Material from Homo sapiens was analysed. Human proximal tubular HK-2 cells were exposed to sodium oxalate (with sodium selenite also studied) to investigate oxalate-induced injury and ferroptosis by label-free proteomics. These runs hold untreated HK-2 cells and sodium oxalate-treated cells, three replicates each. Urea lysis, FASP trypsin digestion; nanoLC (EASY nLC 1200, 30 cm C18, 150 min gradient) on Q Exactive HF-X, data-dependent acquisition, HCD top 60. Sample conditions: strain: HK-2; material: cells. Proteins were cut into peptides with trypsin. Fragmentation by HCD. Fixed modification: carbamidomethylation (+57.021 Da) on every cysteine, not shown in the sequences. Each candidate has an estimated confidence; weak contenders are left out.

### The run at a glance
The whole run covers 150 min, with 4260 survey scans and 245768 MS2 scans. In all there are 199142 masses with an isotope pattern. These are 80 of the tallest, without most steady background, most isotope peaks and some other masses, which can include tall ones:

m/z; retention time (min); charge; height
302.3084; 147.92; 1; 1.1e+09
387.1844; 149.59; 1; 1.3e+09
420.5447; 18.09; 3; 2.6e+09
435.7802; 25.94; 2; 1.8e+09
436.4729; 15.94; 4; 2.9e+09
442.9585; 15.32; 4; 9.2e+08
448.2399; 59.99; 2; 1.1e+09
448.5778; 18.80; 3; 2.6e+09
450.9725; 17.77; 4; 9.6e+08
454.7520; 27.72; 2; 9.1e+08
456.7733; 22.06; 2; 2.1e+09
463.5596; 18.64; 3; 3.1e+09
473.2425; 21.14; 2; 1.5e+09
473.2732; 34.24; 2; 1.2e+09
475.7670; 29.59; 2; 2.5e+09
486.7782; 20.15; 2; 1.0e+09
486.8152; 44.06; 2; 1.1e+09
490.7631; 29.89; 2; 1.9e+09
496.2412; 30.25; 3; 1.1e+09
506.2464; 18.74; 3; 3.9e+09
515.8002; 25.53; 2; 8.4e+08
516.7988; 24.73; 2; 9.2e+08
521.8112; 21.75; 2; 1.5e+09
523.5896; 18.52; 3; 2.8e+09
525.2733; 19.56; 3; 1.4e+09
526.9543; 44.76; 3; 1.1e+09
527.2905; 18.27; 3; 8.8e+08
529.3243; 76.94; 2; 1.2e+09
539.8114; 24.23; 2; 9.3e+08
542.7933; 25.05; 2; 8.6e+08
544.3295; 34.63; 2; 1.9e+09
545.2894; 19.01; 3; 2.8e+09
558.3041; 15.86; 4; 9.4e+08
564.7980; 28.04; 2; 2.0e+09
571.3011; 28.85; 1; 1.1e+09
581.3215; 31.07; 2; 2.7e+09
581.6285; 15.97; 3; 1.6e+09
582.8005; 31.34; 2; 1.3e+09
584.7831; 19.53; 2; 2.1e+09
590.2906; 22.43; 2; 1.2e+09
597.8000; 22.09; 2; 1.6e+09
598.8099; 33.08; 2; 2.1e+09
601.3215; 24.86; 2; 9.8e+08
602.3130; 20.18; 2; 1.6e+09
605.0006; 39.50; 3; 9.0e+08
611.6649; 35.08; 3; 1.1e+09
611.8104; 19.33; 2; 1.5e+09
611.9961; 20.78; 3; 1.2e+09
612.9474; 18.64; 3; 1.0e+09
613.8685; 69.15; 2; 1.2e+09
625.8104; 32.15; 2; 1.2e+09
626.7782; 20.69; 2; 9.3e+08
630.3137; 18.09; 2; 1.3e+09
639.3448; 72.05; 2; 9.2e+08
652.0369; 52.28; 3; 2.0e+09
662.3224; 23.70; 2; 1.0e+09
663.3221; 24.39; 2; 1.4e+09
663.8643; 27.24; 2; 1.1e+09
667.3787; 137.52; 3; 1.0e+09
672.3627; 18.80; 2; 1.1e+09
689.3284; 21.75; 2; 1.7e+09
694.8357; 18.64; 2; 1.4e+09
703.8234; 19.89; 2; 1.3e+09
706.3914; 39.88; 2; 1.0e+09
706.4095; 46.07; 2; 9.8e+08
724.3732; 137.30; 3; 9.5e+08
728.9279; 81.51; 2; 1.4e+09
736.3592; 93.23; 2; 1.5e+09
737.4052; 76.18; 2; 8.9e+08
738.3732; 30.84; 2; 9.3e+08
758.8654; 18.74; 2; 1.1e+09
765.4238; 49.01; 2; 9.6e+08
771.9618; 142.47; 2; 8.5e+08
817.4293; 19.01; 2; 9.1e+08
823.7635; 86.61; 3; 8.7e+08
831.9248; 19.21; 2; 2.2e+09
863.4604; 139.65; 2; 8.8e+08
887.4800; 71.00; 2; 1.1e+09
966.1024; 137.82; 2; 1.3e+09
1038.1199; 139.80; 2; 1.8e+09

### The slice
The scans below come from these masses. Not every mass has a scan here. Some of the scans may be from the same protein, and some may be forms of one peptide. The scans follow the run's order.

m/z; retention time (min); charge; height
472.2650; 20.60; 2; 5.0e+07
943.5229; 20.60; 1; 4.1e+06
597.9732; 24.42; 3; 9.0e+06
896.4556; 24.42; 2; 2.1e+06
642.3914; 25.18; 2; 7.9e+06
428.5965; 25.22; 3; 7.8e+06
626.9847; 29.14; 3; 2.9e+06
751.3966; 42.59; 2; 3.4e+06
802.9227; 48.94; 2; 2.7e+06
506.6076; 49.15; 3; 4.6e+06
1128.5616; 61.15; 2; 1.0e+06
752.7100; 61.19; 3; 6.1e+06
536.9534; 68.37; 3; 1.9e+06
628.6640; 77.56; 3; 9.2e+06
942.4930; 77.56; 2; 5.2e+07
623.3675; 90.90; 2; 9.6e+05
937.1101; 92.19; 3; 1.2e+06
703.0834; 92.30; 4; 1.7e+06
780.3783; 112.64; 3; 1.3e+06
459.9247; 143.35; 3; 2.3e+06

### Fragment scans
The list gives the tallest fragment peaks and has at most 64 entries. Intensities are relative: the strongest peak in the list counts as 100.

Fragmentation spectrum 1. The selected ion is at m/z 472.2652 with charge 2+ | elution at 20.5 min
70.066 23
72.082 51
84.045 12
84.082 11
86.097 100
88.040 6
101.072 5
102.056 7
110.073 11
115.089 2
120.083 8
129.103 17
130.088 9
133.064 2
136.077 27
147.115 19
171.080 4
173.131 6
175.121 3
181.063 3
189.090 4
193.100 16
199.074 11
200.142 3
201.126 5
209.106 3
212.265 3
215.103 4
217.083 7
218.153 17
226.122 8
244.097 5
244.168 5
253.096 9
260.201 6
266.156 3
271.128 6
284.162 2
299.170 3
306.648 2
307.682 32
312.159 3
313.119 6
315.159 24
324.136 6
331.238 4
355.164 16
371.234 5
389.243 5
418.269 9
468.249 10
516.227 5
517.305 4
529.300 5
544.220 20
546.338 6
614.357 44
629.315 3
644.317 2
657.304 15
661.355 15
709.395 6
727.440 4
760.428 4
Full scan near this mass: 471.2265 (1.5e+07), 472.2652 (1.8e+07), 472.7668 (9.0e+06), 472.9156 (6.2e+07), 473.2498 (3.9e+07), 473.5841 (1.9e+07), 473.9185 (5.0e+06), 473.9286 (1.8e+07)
Annotated peaks: 147.115: y1+, 260.201: y2+, 389.243: y3+, 517.305: y4+, 614.357: y5+, 307.682: y5++, 727.440: y6+, 217.083: b2+, 129.103: y1-H2O+, 130.088: y1-NH3+, 371.234: y3-H2O+, 299.170: y5-NH3++, 199.074: b2-H2O+, 312.159: b3-H2O+, 102.056: a1+, 189.090: a2+, 173.131: SL-CO internal, 201.126: SL internal, 226.122: PQ internal, 355.164: PQE internal, 468.249: LPQE internal, 70.066: P immonium, 84.045: E-H2O immonium, 84.082: K-NH3 immonium, 86.097: L/I immonium, 101.072: Q immonium
Best candidate: ESLPQEIK 99%
Protein: Large ribosomal subunit protein bL12m (MRPL12, P52815)

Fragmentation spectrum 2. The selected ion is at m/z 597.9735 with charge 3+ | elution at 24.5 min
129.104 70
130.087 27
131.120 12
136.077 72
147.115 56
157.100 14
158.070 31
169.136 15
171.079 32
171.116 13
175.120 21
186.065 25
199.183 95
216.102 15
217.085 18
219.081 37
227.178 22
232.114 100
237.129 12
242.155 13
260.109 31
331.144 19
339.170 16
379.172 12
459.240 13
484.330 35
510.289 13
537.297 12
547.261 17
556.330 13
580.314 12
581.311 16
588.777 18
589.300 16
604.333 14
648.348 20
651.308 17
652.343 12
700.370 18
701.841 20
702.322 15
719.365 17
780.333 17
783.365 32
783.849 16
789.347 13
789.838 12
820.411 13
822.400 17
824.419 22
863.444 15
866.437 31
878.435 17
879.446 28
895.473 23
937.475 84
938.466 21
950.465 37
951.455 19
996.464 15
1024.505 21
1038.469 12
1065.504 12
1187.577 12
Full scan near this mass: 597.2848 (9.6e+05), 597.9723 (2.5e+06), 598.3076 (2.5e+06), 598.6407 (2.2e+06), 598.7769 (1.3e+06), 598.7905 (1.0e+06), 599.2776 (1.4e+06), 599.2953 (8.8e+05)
Annotated peaks: 147.115: y1+, 824.419: y7+, 895.473: y8+, 1024.505: y9+, 1187.577: y10+, 651.308: y11++, 701.841: y12++, 783.365: y13++, 227.178: b2+, 129.104: y1-H2O+, 130.087: y1-NH3+, 878.435: y8-NH3+, 879.446: b7-H2O+, 950.465: b8-H2O+, 951.455: b8-NH3+, 199.183: a2+, 136.077: Y immonium
Best candidate: LIYTNYEAGKDDYVK 99%
Protein: Glutathione S-transferase P (GSTP1, P09211)

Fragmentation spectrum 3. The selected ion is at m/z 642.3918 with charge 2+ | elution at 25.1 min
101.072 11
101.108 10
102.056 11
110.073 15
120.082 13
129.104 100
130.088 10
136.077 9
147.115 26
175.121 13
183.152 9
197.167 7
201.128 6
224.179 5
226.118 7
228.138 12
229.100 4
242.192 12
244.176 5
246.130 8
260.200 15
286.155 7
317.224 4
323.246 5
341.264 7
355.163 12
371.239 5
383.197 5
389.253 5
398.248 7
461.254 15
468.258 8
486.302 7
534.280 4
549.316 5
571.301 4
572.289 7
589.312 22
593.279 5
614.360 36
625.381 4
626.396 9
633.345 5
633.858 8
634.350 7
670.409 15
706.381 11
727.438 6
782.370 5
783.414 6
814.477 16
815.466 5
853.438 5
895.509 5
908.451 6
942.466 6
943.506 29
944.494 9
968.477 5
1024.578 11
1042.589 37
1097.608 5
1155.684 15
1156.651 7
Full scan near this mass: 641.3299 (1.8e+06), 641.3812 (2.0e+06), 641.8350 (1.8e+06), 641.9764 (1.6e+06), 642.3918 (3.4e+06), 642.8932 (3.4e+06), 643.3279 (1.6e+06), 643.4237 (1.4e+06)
Against scan 1, this peptide measures about 340.25 Da heavier. The peaks in common include that scan's y1+, y2+, y5+ and y6+.
Annotated peaks: 147.115: y1+, 260.200: y2+, 614.360: y5+, 727.438: y6+, 814.477: y7+, 943.506: y8+, 1042.589: y9+, 1155.684: y10+, 242.192: b2+, 341.264: b3+, 670.409: b6+, 1024.578: b9+, 129.104: y1-H2O+, 130.088: y1-NH3+, 371.239: y3-H2O+, 224.179: b2-H2O+, 323.246: b3-H2O+, 101.108: a1+, 355.163: PQE internal, 101.072: Q immonium, 102.056: E immonium
Best candidate: KLVESLPQEIK 99%
Protein: Large ribosomal subunit protein bL12m (MRPL12, P52815)

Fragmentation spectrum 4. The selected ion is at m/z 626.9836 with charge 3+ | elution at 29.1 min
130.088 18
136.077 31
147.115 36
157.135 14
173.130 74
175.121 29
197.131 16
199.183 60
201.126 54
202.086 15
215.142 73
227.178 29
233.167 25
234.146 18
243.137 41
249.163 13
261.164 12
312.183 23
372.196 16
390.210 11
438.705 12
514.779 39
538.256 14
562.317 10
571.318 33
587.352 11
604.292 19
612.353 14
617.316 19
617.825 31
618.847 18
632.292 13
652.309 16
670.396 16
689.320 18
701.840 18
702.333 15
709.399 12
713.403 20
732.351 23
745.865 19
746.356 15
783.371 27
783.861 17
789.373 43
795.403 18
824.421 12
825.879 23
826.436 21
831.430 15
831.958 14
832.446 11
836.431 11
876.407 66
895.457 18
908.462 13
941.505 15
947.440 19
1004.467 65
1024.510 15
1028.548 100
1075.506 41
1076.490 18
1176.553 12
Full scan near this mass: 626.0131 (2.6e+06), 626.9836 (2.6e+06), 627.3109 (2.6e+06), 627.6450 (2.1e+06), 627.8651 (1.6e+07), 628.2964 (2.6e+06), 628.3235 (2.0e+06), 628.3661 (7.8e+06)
Compared with scan 2, the neutral mass is about 87.03 Da heavier. Shared peaks include scan 2's y1+, y7+, y8+, y9+, y12++ and y13++.
Annotated peaks: 147.115: y1+, 824.421: y7+, 895.457: y8+, 1024.510: y9+, 701.840: y12++, 783.371: y13++, 201.126: b2+, 130.088: y1-NH3+, 173.130: a2+, 136.077: Y immonium
Best candidate: SLIYTNYEAGKDDYVK 90%
Protein: Glutathione S-transferase P (GSTP1, P09211)

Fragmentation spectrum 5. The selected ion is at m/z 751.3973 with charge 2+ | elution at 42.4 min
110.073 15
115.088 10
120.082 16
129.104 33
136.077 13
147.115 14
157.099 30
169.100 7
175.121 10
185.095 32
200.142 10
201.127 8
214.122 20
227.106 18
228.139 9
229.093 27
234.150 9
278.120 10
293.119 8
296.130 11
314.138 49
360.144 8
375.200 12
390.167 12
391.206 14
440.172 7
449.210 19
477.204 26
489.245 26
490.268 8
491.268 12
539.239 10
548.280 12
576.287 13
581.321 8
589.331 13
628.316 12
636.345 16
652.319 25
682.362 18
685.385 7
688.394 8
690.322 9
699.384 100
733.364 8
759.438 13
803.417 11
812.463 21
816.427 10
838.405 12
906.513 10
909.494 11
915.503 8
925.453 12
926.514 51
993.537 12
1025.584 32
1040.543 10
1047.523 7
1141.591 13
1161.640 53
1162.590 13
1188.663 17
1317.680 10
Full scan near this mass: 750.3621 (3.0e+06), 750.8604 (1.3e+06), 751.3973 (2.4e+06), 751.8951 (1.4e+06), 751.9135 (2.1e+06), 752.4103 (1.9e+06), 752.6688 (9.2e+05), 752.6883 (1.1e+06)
Annotated peaks: 147.115: y1+, 375.200: y4+, 489.245: y5+, 699.384: y7+, 812.463: y8+, 926.514: y9+, 1025.584: y10+, 1188.663: y11+, 1317.680: y12+, 185.095: b2+, 314.138: b3+, 477.204: b4+, 690.322: b6+, 803.417: b7+, 129.104: y1-H2O+, 682.362: y7-NH3+, 909.494: y9-NH3+, 296.130: b3-H2O+, 157.099: a2+, 449.210: a4+, 214.122: VN internal, 227.106: PE internal, 390.167: PEY internal, 490.268: YVNL internal, 136.077: Y immonium
Best candidate: SPEYVNLPINGNGK 99%
Protein: Glutathione S-transferase P (GSTP1, P09211)

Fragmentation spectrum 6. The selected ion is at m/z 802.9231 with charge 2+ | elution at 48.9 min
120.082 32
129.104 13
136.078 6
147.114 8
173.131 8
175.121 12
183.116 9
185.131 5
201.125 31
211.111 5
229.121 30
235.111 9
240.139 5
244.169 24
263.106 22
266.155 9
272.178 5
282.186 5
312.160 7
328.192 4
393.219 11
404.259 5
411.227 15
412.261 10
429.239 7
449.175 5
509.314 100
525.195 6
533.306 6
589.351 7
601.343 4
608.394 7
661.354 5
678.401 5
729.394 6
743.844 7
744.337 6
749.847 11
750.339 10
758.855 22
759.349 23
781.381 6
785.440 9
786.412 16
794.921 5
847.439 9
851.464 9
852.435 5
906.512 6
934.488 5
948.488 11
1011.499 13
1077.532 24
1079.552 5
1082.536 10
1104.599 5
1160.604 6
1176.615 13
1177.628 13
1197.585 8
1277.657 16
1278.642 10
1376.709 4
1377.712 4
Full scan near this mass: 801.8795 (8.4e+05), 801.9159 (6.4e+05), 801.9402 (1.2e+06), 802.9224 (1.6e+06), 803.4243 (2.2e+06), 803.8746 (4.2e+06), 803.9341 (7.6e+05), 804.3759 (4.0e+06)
Annotated peaks: 147.114: y1+, 404.259: y4+, 661.354: y6+, 847.439: y7+, 948.488: y8+, 1077.532: y9+, 1277.657: y11+, 1376.709: y12+, 229.121: b2+, 328.192: b3+, 429.239: b4+, 129.104: y1-H2O+, 729.394: y13-H2O++, 211.111: b2-H2O+, 411.227: b4-H2O+, 201.125: a2+, 1377.712: y12+ iso1
Best candidate: EVVTVETWQEGSLK 99%
Protein: Glutathione S-transferase P (GSTP1, P09211)

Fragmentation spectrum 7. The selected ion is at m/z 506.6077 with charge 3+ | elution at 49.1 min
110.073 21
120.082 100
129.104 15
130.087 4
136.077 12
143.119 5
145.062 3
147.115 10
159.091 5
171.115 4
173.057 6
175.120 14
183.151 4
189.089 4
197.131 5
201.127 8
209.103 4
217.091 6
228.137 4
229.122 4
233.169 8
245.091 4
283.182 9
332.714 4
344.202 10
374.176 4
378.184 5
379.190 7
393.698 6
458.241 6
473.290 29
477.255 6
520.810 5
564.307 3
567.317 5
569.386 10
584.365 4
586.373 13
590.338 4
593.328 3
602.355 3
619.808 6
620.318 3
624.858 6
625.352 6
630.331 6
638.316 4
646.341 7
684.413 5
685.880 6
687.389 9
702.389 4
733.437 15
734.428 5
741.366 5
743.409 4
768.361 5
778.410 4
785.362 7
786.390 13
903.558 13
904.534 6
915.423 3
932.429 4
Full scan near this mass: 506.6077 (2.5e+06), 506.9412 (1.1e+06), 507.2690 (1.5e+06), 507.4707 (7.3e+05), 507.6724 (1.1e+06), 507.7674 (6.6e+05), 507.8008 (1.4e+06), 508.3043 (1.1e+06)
Annotated peaks: 175.120: y1+, 473.290: y4+, 586.373: y5+, 733.437: y6+, 903.558: y8+, 520.810: y9++, 685.880: y12++, 785.362: b7+, 932.429: b8+, 620.318: y11-NH3++, 245.091: b2-NH3+, 915.423: b8-NH3+, 143.119: GI-CO internal, 171.115: GI internal, 110.073: H immonium, 120.082: F immonium
Best candidate: FNESHGIFLGLQR 99%
Protein: Nuclear pore complex protein Nup85 (NUP85, Q9BW27)

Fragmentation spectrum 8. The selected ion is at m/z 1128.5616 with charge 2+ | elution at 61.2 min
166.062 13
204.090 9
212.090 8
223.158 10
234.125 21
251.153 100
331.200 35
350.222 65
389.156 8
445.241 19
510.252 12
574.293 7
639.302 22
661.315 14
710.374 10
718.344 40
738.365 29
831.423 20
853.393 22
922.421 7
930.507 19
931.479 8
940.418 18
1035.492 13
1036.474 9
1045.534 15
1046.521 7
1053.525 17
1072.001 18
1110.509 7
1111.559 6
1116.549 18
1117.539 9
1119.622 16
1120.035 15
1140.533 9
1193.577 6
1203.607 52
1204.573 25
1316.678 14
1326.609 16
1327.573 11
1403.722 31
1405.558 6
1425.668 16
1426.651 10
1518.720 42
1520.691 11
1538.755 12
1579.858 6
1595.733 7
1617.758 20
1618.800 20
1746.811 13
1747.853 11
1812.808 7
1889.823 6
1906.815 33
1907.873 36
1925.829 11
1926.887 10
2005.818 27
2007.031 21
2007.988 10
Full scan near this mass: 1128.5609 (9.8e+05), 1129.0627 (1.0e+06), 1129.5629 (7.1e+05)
Annotated peaks: 331.200: y3+, 445.241: y4+, 574.293: y5+, 661.315: y6+, 718.344: y7+, 831.423: y8+, 930.507: y9+, 1045.534: y10+, 1116.549: y11+, 1203.607: y12+, 1316.678: y13+, 1403.722: y14+, 1518.720: y15+, 1746.811: y17+, 1072.001: y20++, 251.153: b2+, 350.222: b3+, 510.252: b4+, 639.302: b5+, 738.365: b6+, 853.393: b7+, 940.418: b8+, 1053.525: b9+, 1140.533: b10+, 1326.609: b12+, 1425.668: b13+, 1538.755: b14+, 1889.823: y18-NH3+, 922.421: b8-H2O+, 1035.492: b9-H2O+, 1193.577: b11-H2O+, 1907.873: b18-H2O+, 223.158: a2+, 710.374: a6+, 1120.035: p-NH3++
Best candidate: LHVCEVDSLSADVLGSENPSK 99%
Protein: Nuclear pore complex protein Nup85 (NUP85, Q9BW27)

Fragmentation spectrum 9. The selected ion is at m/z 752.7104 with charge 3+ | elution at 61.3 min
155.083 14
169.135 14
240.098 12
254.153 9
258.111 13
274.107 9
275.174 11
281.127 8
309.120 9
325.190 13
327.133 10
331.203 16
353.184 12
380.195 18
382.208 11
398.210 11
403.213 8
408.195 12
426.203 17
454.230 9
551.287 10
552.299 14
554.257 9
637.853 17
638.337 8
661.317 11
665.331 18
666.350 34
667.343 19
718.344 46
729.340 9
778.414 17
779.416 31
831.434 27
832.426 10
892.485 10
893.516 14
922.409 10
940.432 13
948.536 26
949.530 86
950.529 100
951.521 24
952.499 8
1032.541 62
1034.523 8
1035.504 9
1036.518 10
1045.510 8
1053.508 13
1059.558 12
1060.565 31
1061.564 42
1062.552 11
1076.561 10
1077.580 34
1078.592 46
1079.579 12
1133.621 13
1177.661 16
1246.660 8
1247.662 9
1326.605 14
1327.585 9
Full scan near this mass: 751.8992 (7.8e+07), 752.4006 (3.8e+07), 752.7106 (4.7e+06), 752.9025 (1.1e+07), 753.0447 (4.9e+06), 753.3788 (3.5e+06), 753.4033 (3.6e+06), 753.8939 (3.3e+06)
The same neutral mass as scan 8, at another charge and at about the same time. Recurring here: that scan's b8+, b9+, b12+, y3+, y6+, y7+ and y8+.
Annotated peaks: 331.203: y3+, 661.317: y6+, 718.344: y7+, 831.434: y8+, 1045.510: y10+, 940.432: b8+, 1053.508: b9+, 1326.605: b12+, 922.409: b8-H2O+, 1035.504: b9-H2O+
Best candidate: LHVCEVDSLSADVLGSENPSK 90%
Protein: Nuclear pore complex protein Nup85 (NUP85, Q9BW27)
Looks chimeric with: GDGPVQGIINFEQK, 2+, precursor 751.40. Ions: 275.174: y2+, 327.133: b4+, 426.203: b5+, 551.287: y4+, 665.331: y5+, 778.414: y6+

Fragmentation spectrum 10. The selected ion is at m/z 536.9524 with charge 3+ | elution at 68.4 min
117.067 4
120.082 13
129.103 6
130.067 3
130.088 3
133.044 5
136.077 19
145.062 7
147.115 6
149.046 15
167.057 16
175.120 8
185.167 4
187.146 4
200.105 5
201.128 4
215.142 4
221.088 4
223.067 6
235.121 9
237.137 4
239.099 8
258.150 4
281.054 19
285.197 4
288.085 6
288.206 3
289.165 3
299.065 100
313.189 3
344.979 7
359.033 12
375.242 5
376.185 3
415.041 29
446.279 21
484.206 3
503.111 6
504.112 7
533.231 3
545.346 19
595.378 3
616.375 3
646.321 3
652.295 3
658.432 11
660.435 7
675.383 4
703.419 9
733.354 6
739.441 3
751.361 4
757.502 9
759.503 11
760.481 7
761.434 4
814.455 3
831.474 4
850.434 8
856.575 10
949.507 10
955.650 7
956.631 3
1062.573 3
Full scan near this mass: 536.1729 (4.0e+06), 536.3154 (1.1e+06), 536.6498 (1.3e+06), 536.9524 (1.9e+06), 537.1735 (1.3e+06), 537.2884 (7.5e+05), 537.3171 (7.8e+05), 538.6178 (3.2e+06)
Annotated peaks: 175.120: y1+, 288.206: y2+, 616.375: y5+, 703.419: y6+, 831.474: y7+, 288.085: b3+, 814.455: y7-NH3+, 484.206: b5-H2O+, 145.062: a2+, 136.077: Y immonium
Best candidate: DGDLTLYQSNTILR 85%; or none of these 15%
Protein: Glutathione S-transferase P (GSTP1, P09211)

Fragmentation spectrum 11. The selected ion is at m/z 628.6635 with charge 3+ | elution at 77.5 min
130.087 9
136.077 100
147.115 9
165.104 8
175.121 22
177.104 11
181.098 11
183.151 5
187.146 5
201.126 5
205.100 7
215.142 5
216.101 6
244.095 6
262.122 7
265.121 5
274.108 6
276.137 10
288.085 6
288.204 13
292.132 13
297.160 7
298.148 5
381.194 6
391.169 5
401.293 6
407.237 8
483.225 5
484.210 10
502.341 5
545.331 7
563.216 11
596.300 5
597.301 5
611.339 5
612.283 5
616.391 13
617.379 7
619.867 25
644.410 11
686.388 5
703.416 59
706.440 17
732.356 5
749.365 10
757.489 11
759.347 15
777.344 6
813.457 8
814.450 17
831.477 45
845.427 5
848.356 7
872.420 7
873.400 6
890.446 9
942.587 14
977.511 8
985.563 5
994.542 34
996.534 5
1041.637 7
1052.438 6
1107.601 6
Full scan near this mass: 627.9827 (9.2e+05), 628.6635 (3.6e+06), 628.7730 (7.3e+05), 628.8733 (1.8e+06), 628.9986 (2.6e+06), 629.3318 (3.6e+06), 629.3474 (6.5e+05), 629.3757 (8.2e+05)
Against scan 10, this peptide measures about 275.13 Da heavier. Recurring here: scan 10's y1+, y2+, y6+ and y7+. Moved by the same mass: scan 10's b3+ to 563.216 (b5+ here).
Annotated peaks: 175.121: y1+, 288.204: y2+, 401.293: y3+, 502.341: y4+, 616.391: y5+, 703.416: y6+, 831.477: y7+, 994.542: y8+, 276.137: b2+, 391.169: b3+, 563.216: b5+, 777.344: b7+, 890.446: b8+, 686.388: y6-NH3+, 813.457: y7-H2O+, 814.450: y7-NH3+, 407.237: y7-H2O++, 977.511: y8-NH3+, 759.347: b7-H2O+, 872.420: b8-H2O+, 873.400: b8-NH3+, 187.146: LT-CO internal, 215.142: LT internal, 216.101: QS internal, 244.095: QD internal, 288.085: DGD internal, 292.132: YQ internal, 136.077: Y immonium
Best candidate: FQDGDLTLYQSNTILR 99%
Protein: Glutathione S-transferase P (GSTP1, P09211)

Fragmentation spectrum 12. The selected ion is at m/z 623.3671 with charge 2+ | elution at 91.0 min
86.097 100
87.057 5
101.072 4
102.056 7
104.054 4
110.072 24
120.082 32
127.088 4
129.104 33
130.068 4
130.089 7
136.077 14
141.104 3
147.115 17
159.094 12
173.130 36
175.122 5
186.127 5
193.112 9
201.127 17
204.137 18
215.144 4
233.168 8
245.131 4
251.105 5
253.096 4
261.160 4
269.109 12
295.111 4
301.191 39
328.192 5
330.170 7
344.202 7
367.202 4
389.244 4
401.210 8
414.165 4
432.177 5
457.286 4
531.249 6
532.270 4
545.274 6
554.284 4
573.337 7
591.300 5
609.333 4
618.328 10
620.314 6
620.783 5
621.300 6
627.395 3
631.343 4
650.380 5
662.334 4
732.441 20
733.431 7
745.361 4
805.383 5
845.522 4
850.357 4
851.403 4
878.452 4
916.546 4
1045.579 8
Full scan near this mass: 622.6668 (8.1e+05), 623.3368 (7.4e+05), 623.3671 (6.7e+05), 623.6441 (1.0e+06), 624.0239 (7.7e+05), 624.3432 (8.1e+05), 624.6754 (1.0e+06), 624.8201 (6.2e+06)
Annotated peaks: 147.115: y1+, 389.244: y3+, 732.441: y6+, 845.522: y7+, 201.127: b2+, 330.170: b3+, 401.210: b4+, 129.104: y1-H2O+, 130.089: y1-NH3+, 173.130: a2+, 245.131: PF internal, 344.202: PFV internal, 457.286: IPFV internal, 86.097: L/I immonium, 102.056: E immonium, 120.082: F immonium
Best candidate: SIEAIPFVIEK 99%
Protein: 2-hydroxyacyl-CoA lyase 1 (HACL1, Q9UJ83)

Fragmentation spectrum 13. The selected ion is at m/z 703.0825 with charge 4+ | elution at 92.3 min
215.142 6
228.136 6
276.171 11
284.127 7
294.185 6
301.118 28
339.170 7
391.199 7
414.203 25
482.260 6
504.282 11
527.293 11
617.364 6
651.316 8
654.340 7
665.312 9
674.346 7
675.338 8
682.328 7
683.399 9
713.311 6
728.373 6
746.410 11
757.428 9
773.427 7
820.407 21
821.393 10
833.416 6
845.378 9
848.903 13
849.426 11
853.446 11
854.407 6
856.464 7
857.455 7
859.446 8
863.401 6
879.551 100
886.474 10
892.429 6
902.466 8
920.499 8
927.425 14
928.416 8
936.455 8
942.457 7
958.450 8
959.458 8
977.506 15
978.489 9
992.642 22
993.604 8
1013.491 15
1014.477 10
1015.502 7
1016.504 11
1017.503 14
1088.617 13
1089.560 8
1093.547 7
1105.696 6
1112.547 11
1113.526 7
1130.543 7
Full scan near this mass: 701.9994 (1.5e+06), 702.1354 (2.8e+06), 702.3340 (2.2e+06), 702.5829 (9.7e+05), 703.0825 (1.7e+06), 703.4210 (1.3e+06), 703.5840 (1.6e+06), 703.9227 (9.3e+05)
Annotated peaks: 853.446: y7+, 1013.491: y8+, 1112.547: y9+, 820.407: y14++, 848.903: y15++, 665.312: b5+, 927.425: b7+
Best candidate: KNQMYFDWGPGEMLVCETSFNKK 90%
Protein: Nuclear pore complex protein Nup85 (NUP85, Q9BW27)

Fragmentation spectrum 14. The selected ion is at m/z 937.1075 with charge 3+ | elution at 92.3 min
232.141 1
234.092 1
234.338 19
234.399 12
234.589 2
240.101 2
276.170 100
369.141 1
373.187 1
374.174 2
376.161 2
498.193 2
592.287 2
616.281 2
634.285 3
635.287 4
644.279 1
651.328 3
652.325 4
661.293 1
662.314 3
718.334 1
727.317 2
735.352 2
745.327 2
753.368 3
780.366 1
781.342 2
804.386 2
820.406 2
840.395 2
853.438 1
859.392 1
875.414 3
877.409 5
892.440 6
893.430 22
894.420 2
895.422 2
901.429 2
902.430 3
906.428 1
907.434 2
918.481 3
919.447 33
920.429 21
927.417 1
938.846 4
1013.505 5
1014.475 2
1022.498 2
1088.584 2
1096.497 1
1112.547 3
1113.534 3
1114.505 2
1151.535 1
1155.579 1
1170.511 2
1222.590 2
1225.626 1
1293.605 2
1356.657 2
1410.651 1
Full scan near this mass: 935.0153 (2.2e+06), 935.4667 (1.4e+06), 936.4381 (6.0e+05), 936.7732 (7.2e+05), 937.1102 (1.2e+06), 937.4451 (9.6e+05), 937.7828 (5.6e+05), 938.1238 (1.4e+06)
Same neutral mass as scan 13, in a different charge state and at about the same time. Recurring here: that scan's b7+, y7+, y9+ and y14++.
Annotated peaks: 853.438: y7+, 1112.547: y9+, 1225.626: y10+, 1356.657: y11+, 820.406: y14++, 927.417: b7+, 1170.511: b9+, 634.285: b10++, 727.317: b12++, 840.395: y15-NH3++
Best candidate: KNQMYFDWGPGEMLVCETSFNKK 90%
Protein: Nuclear pore complex protein Nup85 (NUP85, Q9BW27)

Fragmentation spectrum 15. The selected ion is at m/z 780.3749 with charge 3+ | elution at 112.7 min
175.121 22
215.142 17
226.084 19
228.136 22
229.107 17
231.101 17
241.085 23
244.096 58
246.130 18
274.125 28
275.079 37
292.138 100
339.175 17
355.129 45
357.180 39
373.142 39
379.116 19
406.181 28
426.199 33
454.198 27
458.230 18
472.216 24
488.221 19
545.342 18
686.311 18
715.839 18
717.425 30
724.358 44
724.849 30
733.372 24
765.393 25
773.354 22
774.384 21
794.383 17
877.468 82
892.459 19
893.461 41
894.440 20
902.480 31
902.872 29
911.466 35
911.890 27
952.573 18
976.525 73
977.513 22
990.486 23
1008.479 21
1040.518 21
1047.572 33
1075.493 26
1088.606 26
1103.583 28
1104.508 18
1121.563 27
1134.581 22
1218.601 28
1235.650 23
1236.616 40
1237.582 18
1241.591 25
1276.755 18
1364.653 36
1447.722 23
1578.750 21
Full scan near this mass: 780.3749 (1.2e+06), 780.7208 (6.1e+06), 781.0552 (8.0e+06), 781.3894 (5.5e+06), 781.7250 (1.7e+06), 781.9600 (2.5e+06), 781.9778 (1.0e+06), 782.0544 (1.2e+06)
Annotated peaks: 175.121: y1+, 545.342: y5+, 717.425: y7+, 877.468: y8+, 976.525: y9+, 1047.572: y10+, 1134.581: y11+, 1235.650: y12+, 379.116: b3+, 686.311: b6+, 773.354: b7+, 1218.601: y12-NH3+, 774.384: p-H2O+++
Best candidate: CMSPPISMAETSAVCTAASVIR 90%
Protein: 2-hydroxyacyl-CoA lyase 1 (HACL1, Q9UJ83)
Looks chimeric with: EENVGLHQTLDQTLNELNCI, 3+, precursor 780.72. Ions: 406.181: y3+, 1008.479: b9+, 1121.563: b10+, 1364.653: b12+

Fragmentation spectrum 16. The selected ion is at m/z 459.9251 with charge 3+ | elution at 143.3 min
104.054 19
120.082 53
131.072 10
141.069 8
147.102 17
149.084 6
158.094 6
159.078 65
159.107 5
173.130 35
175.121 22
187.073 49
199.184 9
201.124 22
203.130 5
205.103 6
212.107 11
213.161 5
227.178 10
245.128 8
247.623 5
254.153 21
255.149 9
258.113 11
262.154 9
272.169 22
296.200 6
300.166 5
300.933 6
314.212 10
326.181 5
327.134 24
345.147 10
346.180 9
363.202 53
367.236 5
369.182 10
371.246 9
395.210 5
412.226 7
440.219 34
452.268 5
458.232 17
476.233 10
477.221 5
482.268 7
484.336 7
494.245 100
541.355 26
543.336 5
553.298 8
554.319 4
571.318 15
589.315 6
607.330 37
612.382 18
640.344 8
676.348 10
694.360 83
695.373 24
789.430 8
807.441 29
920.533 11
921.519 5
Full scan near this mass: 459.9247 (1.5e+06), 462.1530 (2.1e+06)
Annotated peaks: 175.121: y1+, 262.154: y2+, 363.202: y3+, 494.245: y4+, 247.623: y4++, 607.330: y5+, 694.360: y6+, 807.441: y7+, 920.533: y8+, 187.073: b2+, 258.113: b3+, 345.147: b4+, 458.232: b5+, 571.318: b6+, 158.094: y1-NH3+, 245.128: y2-NH3+, 346.180: y3-NH3+, 476.233: y4-H2O+, 477.221: y4-NH3+, 589.315: y5-H2O+, 676.348: y6-H2O+, 789.430: y7-H2O+, 327.134: b4-H2O+, 440.219: b5-H2O+, 553.298: b6-H2O+, 159.078: a2+, 173.130: SL-CO internal, 199.184: LL-CO internal, 201.124: SL internal, 227.178: LL internal, 296.200: SLL-H2O internal, 314.212: SLL internal, 104.054: M immonium
Best candidate: DAASLLLSLMTSR 99%
Protein: Nuclear pore complex protein Nup85 (NUP85, Q9BW27)

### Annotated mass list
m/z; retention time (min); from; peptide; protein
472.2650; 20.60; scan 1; ESLPQEIK; MRPL12
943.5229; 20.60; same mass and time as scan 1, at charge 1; ESLPQEIK; MRPL12
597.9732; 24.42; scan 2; LIYTNYEAGKDDYVK; GSTP1
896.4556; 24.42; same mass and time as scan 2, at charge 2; LIYTNYEAGKDDYVK; GSTP1
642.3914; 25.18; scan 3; KLVESLPQEIK; MRPL12
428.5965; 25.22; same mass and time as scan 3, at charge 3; KLVESLPQEIK; MRPL12
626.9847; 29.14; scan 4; SLIYTNYEAGKDDYVK; GSTP1
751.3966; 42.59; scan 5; SPEYVNLPINGNGK; GSTP1
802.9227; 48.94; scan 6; EVVTVETWQEGSLK; GSTP1
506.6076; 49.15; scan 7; FNESHGIFLGLQR; NUP85
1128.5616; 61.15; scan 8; LHVCEVDSLSADVLGSENPSK; NUP85
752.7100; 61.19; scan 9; LHVCEVDSLSADVLGSENPSK; NUP85
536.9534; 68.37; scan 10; DGDLTLYQSNTILR; GSTP1
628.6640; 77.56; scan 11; FQDGDLTLYQSNTILR; GSTP1
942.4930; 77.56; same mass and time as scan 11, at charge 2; FQDGDLTLYQSNTILR; GSTP1
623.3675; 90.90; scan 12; SIEAIPFVIEK; HACL1
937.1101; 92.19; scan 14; KNQMYFDWGPGEMLVCETSFNKK; NUP85
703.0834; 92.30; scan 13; KNQMYFDWGPGEMLVCETSFNKK; NUP85
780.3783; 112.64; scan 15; CMSPPISMAETSAVCTAASVIR; HACL1
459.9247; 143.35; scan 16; DAASLLLSLMTSR; NUP85

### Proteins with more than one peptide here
- Scans 1 and 3: 2 peptides of Large ribosomal subunit protein bL12m (MRPL12, P52815). These scans cover residues 163-173 of its 198 residues.
- Scans 2, 4, 5, 6, 10 and 11: 6 peptides of Glutathione S-transferase P (GSTP1, P09211). These scans cover residues 32-45, 56-71, 106-121 and 196-209 of its 210 residues.
- Scans 7, 8, 9, 13, 14 and 16: 4 peptides of Nuclear pore complex protein Nup85 (NUP85, Q9BW27). These scans cover residues 20-42, 72-84, 172-192 and 555-567 of its 656 residues.
- Scans 12 and 15: 2 peptides of 2-hydroxyacyl-CoA lyase 1 (HACL1, Q9UJ83). These scans cover residues 143-153 and 190-211 of its 578 residues.